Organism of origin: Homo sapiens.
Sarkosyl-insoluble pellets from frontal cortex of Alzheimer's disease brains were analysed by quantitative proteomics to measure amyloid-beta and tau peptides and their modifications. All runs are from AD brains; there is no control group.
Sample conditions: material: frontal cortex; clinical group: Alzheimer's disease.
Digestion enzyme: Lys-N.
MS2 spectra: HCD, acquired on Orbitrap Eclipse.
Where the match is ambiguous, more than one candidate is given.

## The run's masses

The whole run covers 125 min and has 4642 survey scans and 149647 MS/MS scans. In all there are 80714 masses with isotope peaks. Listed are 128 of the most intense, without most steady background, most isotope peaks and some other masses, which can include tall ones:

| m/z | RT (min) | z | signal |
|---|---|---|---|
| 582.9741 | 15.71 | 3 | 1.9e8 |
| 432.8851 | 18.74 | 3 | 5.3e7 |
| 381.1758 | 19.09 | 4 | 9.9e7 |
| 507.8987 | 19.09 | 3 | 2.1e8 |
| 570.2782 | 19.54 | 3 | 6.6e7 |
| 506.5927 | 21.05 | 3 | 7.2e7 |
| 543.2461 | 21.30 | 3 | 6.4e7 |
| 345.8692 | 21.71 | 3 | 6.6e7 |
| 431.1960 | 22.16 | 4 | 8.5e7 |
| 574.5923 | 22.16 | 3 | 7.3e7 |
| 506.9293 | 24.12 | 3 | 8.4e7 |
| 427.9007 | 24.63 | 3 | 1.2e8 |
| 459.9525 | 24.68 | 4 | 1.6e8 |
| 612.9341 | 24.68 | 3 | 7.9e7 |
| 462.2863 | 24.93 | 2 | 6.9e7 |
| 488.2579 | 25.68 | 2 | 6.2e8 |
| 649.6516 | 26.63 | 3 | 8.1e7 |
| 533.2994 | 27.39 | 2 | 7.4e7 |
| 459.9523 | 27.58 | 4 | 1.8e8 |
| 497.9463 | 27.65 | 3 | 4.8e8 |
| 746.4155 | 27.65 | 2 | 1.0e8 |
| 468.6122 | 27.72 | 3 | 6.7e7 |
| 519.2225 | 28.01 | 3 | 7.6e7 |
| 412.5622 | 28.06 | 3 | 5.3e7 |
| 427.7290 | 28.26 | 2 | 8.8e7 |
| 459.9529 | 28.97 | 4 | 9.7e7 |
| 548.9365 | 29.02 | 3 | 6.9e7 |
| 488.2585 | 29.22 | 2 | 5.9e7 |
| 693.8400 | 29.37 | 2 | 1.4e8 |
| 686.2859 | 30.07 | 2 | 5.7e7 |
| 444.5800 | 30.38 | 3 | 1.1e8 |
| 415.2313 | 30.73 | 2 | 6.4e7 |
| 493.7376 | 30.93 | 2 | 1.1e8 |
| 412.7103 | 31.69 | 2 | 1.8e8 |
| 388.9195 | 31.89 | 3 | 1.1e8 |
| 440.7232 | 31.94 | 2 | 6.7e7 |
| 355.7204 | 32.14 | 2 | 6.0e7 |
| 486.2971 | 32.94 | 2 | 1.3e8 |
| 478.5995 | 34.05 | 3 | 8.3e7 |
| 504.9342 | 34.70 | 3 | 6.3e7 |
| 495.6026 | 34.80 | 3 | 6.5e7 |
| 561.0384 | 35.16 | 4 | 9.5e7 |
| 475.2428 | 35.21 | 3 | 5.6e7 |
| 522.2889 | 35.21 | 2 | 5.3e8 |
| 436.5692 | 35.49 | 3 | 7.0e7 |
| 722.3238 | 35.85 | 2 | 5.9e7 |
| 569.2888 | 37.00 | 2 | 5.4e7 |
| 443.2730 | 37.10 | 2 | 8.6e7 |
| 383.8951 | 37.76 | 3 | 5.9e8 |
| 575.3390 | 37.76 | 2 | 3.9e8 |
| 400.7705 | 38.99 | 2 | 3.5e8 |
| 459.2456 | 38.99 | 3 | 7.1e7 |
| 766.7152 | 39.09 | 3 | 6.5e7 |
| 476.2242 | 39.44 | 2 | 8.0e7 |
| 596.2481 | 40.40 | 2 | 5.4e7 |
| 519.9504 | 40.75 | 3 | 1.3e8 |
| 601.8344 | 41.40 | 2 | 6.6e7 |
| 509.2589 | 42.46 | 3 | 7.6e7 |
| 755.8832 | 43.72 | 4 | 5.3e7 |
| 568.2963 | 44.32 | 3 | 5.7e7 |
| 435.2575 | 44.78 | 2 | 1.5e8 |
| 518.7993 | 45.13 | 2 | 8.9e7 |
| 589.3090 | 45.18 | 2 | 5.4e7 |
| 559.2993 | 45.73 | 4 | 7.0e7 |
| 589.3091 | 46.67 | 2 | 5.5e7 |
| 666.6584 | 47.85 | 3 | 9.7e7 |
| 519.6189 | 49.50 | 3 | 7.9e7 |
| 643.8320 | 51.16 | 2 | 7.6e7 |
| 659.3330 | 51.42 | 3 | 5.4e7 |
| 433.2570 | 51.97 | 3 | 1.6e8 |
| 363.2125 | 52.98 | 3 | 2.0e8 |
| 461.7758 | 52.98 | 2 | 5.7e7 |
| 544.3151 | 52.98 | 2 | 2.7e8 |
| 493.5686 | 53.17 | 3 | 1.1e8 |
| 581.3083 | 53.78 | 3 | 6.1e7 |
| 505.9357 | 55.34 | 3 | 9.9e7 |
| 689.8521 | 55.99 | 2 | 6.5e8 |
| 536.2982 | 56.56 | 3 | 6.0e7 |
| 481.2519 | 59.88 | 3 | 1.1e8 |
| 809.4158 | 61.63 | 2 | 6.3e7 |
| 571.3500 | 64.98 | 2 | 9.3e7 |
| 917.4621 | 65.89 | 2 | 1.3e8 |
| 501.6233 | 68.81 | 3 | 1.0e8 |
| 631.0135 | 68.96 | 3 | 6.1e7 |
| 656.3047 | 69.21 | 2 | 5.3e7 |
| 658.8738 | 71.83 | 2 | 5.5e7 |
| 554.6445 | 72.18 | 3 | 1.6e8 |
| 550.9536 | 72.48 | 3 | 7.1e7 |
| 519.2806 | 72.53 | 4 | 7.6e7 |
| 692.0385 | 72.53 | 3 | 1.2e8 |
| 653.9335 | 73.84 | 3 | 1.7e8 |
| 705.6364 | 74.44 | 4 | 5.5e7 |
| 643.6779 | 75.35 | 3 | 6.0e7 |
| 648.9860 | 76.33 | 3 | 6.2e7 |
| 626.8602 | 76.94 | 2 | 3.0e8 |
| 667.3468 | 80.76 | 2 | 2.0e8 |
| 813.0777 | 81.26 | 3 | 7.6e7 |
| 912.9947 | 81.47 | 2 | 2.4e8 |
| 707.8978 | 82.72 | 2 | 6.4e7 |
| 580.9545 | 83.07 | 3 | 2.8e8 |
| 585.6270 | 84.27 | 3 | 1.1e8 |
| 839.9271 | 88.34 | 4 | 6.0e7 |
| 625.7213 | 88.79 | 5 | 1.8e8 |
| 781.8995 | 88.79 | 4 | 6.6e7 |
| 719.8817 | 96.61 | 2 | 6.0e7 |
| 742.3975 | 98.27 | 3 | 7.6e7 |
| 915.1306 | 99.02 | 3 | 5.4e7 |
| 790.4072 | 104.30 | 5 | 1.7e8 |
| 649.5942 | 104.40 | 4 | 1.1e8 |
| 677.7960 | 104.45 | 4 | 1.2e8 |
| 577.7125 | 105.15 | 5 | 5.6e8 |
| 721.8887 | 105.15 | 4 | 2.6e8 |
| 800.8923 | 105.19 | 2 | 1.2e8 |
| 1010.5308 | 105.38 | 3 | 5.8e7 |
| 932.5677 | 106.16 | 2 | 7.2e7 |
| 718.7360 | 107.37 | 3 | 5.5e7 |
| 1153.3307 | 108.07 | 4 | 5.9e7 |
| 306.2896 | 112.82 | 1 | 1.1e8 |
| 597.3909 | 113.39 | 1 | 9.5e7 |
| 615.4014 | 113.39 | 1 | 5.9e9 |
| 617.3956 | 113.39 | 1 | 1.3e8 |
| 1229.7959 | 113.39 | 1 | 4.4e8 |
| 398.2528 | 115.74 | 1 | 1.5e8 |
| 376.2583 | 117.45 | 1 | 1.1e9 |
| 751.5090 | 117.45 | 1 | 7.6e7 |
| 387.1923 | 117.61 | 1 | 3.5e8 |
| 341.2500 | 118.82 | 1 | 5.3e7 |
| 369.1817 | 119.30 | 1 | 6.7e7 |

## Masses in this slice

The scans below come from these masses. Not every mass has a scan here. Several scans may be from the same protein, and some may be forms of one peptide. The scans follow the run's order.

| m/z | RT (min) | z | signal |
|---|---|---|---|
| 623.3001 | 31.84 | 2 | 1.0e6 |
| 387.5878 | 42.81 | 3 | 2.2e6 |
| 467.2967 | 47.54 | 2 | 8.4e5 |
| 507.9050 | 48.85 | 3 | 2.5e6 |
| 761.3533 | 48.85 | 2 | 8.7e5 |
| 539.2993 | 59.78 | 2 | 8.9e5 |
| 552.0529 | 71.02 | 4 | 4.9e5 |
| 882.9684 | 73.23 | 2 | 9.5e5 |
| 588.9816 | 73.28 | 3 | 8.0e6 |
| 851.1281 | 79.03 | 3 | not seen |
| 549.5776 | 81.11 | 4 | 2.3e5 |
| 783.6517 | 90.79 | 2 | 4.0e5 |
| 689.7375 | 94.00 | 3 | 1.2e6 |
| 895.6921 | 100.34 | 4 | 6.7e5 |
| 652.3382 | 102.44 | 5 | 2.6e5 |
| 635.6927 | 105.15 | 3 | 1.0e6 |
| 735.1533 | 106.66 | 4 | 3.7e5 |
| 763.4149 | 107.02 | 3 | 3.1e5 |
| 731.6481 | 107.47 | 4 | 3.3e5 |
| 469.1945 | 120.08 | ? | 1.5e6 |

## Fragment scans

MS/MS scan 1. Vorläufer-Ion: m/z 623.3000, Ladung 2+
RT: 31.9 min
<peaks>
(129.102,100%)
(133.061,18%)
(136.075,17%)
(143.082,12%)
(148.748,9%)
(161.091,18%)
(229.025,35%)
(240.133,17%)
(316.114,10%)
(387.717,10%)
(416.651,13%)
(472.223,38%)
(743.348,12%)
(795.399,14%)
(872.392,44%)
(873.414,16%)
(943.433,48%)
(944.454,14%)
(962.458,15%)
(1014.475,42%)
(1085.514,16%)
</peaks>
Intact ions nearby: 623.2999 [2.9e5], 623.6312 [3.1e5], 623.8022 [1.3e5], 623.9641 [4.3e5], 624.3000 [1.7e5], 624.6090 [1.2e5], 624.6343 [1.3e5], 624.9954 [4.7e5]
Peak assignments: y2 = 161.091, b7 = 743.348, b8 = 872.392, b9 = 943.433, b9^2+ = 472.223, b10 = 1014.475, b11 = 1085.514, y2-18 = 143.082, internal AED = 316.114
Top hit: KVAEDEAEAAAAA
Match probability: 90%
Protein: Amino acid transporter heavy chain SLC3A2 (SLC3A2, P08195)

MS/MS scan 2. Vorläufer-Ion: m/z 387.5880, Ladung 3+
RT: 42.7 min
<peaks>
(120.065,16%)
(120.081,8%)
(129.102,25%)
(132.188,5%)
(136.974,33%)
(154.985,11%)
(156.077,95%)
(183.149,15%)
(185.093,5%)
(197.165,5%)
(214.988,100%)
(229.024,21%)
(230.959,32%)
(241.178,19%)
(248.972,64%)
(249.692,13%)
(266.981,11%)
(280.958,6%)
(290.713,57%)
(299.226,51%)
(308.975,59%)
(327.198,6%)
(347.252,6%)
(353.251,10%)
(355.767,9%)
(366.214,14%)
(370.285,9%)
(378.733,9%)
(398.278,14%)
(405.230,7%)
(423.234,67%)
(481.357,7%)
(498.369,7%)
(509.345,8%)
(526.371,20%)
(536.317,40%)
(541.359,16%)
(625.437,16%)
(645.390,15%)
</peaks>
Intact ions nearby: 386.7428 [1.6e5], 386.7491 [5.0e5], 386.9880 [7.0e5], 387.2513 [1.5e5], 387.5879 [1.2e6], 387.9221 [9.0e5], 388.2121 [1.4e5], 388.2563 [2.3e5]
Peak assignments: y1 = 156.077, y3 = 366.214, y4 = 423.234, y5 = 536.317, b5 = 526.371, b6 = 625.437, b8^2+ = 398.278, b5-17 = 509.345
Top hit: KVKGLVLGPIH
Match probability: 99%
Protein: Amino acid transporter heavy chain SLC3A2 (SLC3A2, P08195)

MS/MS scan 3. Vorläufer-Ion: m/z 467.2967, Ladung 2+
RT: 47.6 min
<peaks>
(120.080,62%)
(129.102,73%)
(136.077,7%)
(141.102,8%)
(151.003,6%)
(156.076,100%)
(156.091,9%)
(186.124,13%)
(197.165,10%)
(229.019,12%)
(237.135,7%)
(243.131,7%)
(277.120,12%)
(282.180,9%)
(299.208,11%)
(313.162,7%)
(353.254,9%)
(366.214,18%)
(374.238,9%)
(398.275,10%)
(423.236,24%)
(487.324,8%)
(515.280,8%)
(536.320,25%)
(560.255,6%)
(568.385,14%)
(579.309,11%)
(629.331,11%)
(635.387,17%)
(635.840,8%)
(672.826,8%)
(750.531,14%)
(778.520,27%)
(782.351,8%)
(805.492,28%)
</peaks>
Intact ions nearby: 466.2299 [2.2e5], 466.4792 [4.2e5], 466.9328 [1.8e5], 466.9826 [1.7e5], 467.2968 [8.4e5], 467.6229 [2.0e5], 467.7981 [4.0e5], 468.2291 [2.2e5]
Compared with scan 2, this peptide measures about 227.16 Da lighter. Recurring here: scan 2's y1, y3, y4 and y5. Moved by the same mass: that scan's b5 to 299.208 (b3 here), b6 to 398.275 (b4 here).
Peak assignments: y1 = 156.076, y3 = 366.214, y4 = 423.236, y5 = 536.320, y6 = 635.387, y8 = 805.492, b2 = 186.124, b3 = 299.208, b4 = 398.275, b6 = 568.385, b8 = 778.520, b3-17 = 282.180
Top hit: KGLVLGPIH
Match probability: 99%
Protein: Amino acid transporter heavy chain SLC3A2 (SLC3A2, P08195)

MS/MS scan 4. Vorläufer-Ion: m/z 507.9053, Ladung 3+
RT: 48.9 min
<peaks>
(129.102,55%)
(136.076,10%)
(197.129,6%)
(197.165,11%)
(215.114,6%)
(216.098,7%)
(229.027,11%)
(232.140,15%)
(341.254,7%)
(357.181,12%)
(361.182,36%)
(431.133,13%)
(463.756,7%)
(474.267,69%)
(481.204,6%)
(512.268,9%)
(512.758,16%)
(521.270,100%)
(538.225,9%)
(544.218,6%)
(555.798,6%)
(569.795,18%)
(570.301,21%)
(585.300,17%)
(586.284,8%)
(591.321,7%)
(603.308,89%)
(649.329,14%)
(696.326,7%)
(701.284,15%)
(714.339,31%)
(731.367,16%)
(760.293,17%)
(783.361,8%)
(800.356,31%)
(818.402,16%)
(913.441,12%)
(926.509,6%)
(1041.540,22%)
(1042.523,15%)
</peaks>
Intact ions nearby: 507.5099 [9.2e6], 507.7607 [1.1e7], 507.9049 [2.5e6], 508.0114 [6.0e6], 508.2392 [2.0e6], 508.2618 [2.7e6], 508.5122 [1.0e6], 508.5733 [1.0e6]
Peak assignments: y3 = 431.133, y4 = 544.218, y6 = 760.293, b5 = 521.270, b6 = 649.329
Top hit: KGTFSQLSELHC(+57.02)D
Match probability: 90%
Protein: Hemoglobin subunit delta (HBD, P02042) (or a close relative)
Further peaks fit a co-eluting peptide: KIVYGHLDDPASQEIERG, 4+, precursor 507.51. Ions: y2 = 232.140, b3 = 341.254, y3 = 361.182, y4 = 474.267, y5 = 603.308, y6 = 731.367, y7 = 818.402, b8 = 926.509, b9 = 1041.540

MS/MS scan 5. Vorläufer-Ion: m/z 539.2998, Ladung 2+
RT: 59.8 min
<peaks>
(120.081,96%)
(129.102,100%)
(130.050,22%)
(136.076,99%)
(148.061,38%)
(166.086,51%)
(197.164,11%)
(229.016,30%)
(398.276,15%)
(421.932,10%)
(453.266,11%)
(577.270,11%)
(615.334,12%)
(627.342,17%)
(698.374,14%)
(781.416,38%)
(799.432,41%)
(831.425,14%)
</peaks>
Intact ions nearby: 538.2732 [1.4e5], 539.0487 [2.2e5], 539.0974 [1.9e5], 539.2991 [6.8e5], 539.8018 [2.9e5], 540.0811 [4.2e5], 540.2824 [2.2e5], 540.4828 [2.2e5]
Peak assignments: y1 = 166.086, b4 = 398.276, b6 = 627.342, b7 = 698.374, b8 = 799.432, b8-18 = 781.416, F immonium = 120.081
Top hit: KAVVNDATIF
Match probability: 99%
Protein: Cullin-5 (CUL5, Q93034)

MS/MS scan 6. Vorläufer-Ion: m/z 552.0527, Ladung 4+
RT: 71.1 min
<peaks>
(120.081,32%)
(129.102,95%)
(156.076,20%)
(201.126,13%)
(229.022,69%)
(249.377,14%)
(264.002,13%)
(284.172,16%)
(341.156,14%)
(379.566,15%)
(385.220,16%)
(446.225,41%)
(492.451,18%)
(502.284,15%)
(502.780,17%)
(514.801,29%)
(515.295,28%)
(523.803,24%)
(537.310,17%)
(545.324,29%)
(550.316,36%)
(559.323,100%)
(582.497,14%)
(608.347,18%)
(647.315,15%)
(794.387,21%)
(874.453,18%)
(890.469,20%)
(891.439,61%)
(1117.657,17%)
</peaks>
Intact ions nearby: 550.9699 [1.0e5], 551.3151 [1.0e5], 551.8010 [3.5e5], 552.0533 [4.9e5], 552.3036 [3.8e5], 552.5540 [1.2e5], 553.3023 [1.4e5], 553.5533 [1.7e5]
Peak assignments: y2 = 284.172, y3 = 385.220, y5 = 647.315, y6 = 794.387, y7 = 891.439, y7^2+ = 446.225, b9^2+ = 523.803, b10^2+ = 559.323, y1-18 = 129.102, b9-18^2+ = 514.801, b9-17^2+ = 515.295, b10-18^2+ = 550.316, F immonium = 120.081
Top hit: KVAFRETITAPVPFDFTHK selected as M+1
Match probability: 90%
Protein: Elongation factor G, mitochondrial (GFM1, Q96RP9)

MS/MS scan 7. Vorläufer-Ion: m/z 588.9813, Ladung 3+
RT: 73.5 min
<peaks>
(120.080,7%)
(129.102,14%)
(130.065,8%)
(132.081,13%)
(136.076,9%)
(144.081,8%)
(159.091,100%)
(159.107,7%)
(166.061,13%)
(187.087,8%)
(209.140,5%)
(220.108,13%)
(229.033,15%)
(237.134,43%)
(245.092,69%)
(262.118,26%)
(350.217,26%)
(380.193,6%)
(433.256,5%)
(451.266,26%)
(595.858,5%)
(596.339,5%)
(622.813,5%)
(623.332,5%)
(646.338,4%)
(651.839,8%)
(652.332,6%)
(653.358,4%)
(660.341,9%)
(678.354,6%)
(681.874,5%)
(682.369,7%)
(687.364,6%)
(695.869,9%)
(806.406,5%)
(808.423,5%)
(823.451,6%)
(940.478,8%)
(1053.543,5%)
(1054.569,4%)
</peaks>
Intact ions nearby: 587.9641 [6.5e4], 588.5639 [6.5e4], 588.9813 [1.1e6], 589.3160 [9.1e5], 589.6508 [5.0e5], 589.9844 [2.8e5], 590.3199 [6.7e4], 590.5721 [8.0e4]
Peak assignments: y2 = 262.118, b2 = 237.134, b3 = 350.217, b4 = 451.266, b7 = 806.406, b13^2+ = 695.869, b4-18 = 433.256, b12-17^2+ = 651.839, a2 = 209.140, W immonium = 159.091
Top hit: VHLTPEEKTAVNALWG
Match probability: 90%
Protein: Hemoglobin subunit delta (HBD, P02042) (or a close relative)

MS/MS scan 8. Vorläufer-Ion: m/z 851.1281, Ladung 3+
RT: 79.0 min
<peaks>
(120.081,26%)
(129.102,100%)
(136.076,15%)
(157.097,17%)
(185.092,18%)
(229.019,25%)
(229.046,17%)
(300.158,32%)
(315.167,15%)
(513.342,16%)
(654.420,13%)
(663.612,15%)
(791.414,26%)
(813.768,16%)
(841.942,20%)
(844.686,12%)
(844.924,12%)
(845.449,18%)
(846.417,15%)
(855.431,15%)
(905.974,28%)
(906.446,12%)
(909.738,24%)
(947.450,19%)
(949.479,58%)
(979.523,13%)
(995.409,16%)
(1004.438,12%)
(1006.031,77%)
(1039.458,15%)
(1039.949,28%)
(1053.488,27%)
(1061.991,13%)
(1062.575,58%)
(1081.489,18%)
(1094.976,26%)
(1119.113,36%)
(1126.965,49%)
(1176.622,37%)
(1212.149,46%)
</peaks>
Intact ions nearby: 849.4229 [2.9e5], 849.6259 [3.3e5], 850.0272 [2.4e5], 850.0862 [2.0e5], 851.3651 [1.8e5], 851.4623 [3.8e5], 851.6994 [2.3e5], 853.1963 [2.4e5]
Peak assignments: y14^2+ = 791.414, y15^2+ = 855.431, y16^2+ = 905.974, y17^2+ = 949.479, y18^2+ = 1006.031, y19^2+ = 1062.575, y20^2+ = 1119.113, y21^2+ = 1176.622, y22^2+ = 1212.149, b3 = 315.167, b6 = 654.420, b16^2+ = 841.942, precursor-17^3+ = 845.449, internal SP-28 = 157.097, internal SP = 185.092, internal ADL = 300.158
Top hit: KADLLLSTQPGREEGSPLELERL
Match probability: 90%
Protein: Amino acid transporter heavy chain SLC3A2 (SLC3A2, P08195)

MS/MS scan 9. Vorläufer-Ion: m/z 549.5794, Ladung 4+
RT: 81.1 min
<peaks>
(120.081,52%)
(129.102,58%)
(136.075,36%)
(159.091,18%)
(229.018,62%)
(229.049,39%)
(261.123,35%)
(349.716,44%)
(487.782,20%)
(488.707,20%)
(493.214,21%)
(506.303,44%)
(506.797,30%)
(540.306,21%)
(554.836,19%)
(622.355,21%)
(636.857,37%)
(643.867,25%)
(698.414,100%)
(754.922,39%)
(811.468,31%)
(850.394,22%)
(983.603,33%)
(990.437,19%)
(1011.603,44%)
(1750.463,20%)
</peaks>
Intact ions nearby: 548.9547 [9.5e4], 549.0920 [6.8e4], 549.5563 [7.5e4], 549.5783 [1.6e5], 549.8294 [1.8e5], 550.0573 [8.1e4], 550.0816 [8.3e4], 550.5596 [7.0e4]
Peak assignments: y6^2+ = 349.716, b10 = 1011.603, b10^2+ = 506.303, b11^2+ = 554.836, y1-18 = 129.102, a10 = 983.603, Y immonium = 136.075
Top hit: KTRIAEVGGVPYLLPLVNQK
Match probability: 60%
Protein: Ester hydrolase C11orf54 (C11orf54, Q9H0W9), if the peptide is right

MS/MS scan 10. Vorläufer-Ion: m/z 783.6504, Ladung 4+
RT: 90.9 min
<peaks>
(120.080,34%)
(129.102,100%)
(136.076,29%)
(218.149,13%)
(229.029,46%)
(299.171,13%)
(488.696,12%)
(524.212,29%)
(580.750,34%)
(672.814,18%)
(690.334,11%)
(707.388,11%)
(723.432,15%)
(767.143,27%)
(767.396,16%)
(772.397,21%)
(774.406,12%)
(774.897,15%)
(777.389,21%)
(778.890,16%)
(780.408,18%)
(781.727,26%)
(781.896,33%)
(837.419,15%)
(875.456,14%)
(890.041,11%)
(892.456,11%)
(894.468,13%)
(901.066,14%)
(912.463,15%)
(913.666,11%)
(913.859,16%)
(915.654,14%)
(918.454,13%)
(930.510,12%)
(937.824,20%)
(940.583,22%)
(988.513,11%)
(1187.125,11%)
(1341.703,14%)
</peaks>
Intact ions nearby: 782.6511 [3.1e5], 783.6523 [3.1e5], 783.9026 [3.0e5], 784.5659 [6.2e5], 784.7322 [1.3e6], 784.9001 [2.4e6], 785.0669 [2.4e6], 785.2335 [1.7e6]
Peak assignments: y2 = 218.149, y9 = 940.583, b7^2+ = 488.696, b8^2+ = 524.212, b9^2+ = 580.750, b11^2+ = 672.814, precursor-18^4+ = 778.890, internal LAN = 299.171, F immonium = 120.080
Top hit: KC(+57.02)HDFQC(+57.02)ALLANLFASEGQPGKVIEVKA selected as M+1
Match probability: 55%
Protein: Ester hydrolase C11orf54 (C11orf54, Q9H0W9), if the peptide is right

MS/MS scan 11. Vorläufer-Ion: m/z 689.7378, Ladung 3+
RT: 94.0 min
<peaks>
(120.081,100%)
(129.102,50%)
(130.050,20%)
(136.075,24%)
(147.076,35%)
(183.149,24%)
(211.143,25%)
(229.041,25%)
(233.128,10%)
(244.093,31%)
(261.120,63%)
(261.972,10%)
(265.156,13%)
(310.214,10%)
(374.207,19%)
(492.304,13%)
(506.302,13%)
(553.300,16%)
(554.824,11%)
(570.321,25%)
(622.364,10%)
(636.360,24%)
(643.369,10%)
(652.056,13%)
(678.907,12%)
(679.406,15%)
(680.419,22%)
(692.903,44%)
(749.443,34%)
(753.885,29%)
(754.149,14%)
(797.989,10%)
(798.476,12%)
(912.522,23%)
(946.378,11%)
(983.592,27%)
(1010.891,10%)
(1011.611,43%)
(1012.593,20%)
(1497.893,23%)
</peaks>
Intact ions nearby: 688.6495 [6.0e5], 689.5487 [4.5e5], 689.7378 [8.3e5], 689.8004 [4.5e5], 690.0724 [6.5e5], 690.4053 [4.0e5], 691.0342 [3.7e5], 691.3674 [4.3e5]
Peak assignments: y1 = 147.076, y2 = 261.120, y5 = 570.321, b7 = 798.476, b9 = 912.522, b10 = 1011.611, b10^2+ = 506.302, b11^2+ = 554.824, b12^2+ = 636.360, b13^2+ = 692.903, b14 = 1497.893, b14^2+ = 749.443, y1-17 = 130.050, y2-17 = 244.093, y5-17 = 553.300, internal LP-28 = 183.149, internal LP = 211.143, internal PLV = 310.214, internal PYL = 374.207, Y immonium = 136.075
Top hit: KTRIAEVGGVPYLLPLVNQ
Match probability: 99%
Protein: Ester hydrolase C11orf54 (C11orf54, Q9H0W9)

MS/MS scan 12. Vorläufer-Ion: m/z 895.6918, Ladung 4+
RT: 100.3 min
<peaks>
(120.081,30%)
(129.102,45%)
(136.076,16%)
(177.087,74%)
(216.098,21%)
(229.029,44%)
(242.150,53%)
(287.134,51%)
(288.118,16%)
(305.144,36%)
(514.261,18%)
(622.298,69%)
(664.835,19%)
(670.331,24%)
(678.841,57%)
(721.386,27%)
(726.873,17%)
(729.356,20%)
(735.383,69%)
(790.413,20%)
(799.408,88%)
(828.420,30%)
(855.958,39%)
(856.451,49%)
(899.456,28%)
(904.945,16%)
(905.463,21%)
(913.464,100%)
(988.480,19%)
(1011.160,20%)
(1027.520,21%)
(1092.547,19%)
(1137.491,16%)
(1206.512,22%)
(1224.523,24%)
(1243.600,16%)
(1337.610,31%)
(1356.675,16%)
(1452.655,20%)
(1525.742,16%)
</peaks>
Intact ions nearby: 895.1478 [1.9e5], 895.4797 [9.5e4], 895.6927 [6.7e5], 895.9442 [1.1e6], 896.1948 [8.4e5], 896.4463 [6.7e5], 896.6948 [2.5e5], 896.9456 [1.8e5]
Peak assignments: y2 = 177.087, y3 = 305.144, b6 = 729.356, b7 = 828.420, b8 = 899.456, b9 = 1027.520, b9^2+ = 514.261, b11 = 1243.600, b11^2+ = 622.298, b12 = 1356.675, b12^2+ = 678.841, b13^2+ = 735.383, b14^2+ = 799.408, b15^2+ = 855.958, b16^2+ = 913.464, b19^2+ = 1092.547, y3-18 = 287.134, y3-17 = 288.118, b13-17^2+ = 726.873, b14-18^2+ = 790.413, internal QS = 216.098, internal LQ = 242.150, F immonium = 120.081
Top hit: KNQKDDVAQTDLLQIDPNFGSKEDFDSLLQSA
Match probability: 90%
Protein: Amino acid transporter heavy chain SLC3A2 (SLC3A2, P08195)

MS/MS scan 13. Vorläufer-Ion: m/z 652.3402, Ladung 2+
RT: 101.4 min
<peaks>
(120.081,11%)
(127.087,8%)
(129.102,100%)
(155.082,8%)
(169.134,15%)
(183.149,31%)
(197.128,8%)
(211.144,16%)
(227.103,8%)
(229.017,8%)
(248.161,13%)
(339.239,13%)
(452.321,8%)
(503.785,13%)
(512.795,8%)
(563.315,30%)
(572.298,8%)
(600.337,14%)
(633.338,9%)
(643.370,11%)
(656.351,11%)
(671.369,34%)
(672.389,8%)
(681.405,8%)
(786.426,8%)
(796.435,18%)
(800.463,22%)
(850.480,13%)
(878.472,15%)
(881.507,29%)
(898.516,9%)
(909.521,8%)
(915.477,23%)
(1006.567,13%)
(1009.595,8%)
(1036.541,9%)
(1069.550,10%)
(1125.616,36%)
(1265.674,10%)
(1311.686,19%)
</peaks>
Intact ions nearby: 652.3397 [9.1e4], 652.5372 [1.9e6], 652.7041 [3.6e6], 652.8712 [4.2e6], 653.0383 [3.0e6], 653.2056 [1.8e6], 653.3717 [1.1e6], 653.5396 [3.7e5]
Peak assignments: none
Top hit: unidentified
Seems to contain ions of: KVLDSGAPIKIPVGPETLGRIMNVIGEPIDERGPIKT, 6+, precursor 652.54. Ions: y2 = 248.161, b6 = 600.337, b7 = 671.369, y7 = 800.463, b9 = 881.507, y12 = 1311.686

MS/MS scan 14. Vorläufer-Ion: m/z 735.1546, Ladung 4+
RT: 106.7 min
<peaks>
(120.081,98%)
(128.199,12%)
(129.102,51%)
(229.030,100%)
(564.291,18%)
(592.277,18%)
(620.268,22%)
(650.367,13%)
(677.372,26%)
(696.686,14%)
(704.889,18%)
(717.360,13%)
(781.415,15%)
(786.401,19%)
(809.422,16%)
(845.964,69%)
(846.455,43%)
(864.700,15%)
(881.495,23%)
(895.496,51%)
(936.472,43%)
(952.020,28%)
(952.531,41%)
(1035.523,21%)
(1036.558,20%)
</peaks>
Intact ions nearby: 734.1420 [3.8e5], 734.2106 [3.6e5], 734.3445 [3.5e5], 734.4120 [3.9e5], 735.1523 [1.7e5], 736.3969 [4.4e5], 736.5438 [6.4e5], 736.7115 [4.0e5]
Peak assignments: y5 = 564.291, y6 = 677.372, y8 = 936.472, y9 = 1035.523, b5 = 650.367, b14^2+ = 845.964, b15^2+ = 895.496, b16^2+ = 952.020, F immonium = 120.081
Top hit: KLH(+57.02)VDPENFRLLGNVLVC(+57.02)VLARNFG
Match probability: 25%
Alternatives: KLHVD(+57.02)PENFRLLGNVLVC(+57.02)VLARNFG 10%
Too few site-determining ions to place the modification firmly.
Protein: Hemoglobin subunit delta (HBD, P02042) (or a close relative), if the peptide is right

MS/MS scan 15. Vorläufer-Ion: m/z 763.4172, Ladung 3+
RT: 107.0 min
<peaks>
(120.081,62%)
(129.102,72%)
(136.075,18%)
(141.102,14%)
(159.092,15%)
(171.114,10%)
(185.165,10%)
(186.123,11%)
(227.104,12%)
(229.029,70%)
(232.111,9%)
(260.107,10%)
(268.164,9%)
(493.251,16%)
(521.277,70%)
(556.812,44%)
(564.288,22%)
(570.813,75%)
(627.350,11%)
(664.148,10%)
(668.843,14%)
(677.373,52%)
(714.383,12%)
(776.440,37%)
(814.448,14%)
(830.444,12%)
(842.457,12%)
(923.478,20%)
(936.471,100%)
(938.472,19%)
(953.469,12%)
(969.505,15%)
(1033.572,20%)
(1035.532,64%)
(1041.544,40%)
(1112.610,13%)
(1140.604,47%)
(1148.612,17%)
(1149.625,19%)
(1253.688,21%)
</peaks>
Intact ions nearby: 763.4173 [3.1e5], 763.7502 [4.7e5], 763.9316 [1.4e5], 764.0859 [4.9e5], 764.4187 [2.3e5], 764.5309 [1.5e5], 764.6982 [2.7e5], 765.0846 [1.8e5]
Peak assignments: y4 = 493.251, y5 = 564.288, y6 = 677.373, y7 = 776.440, y8 = 936.471, y9 = 1035.532, y10 = 1148.612, b2 = 227.104, b9 = 1041.544, b9^2+ = 521.277, b10 = 1140.604, b10^2+ = 570.813, b11 = 1253.688, b11^2+ = 627.350, b18^2+ = 1033.572, y15-17^2+ = 814.448, internal LG = 171.114, internal VC(+57.02)-28 = 232.111, internal VC(+57.02) = 260.107, F immonium = 120.081, y10 13C = 1149.625
Top hit: PENFRLLGNVLVC(+57.02)VLARNFG
Match probability: 99%
Protein: Hemoglobin subunit delta (HBD, P02042) (or a close relative)

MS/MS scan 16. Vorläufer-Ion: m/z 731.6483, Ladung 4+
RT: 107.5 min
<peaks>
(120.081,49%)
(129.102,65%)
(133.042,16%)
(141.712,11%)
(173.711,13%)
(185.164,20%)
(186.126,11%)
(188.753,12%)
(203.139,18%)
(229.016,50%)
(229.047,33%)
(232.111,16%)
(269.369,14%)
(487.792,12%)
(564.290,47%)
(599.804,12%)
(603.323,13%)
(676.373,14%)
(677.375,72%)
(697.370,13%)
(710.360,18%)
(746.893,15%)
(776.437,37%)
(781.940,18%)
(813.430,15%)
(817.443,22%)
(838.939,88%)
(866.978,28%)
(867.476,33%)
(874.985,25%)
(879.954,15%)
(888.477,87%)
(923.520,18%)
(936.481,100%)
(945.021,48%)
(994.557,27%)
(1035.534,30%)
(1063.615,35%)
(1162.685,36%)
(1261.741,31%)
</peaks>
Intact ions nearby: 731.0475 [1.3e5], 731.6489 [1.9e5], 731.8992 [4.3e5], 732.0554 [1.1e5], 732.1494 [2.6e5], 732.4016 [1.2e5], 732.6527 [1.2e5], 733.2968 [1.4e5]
Peak assignments: none
Top hit: none found

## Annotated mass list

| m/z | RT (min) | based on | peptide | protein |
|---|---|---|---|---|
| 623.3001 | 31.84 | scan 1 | KVAEDEAEAAAAA | SLC3A2 |
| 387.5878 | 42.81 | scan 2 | KVKGLVLGPIH | SLC3A2 |
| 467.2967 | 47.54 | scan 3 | KGLVLGPIH | SLC3A2 |
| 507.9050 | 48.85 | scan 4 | KGTFSQLSELHC(+57.02)D | HBD (or a close relative) |
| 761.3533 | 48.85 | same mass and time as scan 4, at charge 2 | KGTFSQLSELHC(+57.02)D | HBD (or a close relative) |
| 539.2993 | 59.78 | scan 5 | KAVVNDATIF | CUL5 |
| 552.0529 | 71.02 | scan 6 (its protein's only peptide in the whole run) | KVAFRETITAPVPFDFTHK selected as M+1 | GFM1 (rests on one peptide) |
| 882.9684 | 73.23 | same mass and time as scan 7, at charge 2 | VHLTPEEKTAVNALWG | HBD (or a close relative) |
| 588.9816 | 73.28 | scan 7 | VHLTPEEKTAVNALWG | HBD (or a close relative) |
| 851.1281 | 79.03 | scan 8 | KADLLLSTQPGREEGSPLELERL | SLC3A2 |
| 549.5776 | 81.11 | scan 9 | KTRIAEVGGVPYLLPLVNQK (uncertain) | C11orf54, if the peptide is right |
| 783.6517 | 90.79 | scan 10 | KC(+57.02)HDFQC(+57.02)ALLANLFASEGQPGKVIEVKA selected as M+1 (uncertain) | C11orf54, if the peptide is right |
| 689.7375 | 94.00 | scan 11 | KTRIAEVGGVPYLLPLVNQ | C11orf54 |
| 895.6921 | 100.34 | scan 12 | KNQKDDVAQTDLLQIDPNFGSKEDFDSLLQSA | SLC3A2 |
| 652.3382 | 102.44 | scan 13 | unlabelled | - |
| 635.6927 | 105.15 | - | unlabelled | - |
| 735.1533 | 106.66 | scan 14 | KLH(+57.02)VDPENFRLLGNVLVC(+57.02)VLARNFG (only a guess) | HBD (or a close relative), if the peptide is right |
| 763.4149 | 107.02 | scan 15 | PENFRLLGNVLVC(+57.02)VLARNFG | HBD (or a close relative) |
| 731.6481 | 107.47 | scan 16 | unlabelled | - |
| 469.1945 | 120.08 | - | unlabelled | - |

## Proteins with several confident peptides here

- Scans 1, 2, 3, 8 and 12: 5 peptides of Amino acid transporter heavy chain SLC3A2 (SLC3A2, P08195). These scans cover residues 147-159, 255-297 and 592-614 of its 630 residues.
- Scans 4, 7 and 15: 3 peptides of Hemoglobin subunit delta (HBD, P02042). These scans cover residues 2-17, 83-95 and 101-120 of its 147 residues. Scan 14 may belong here too.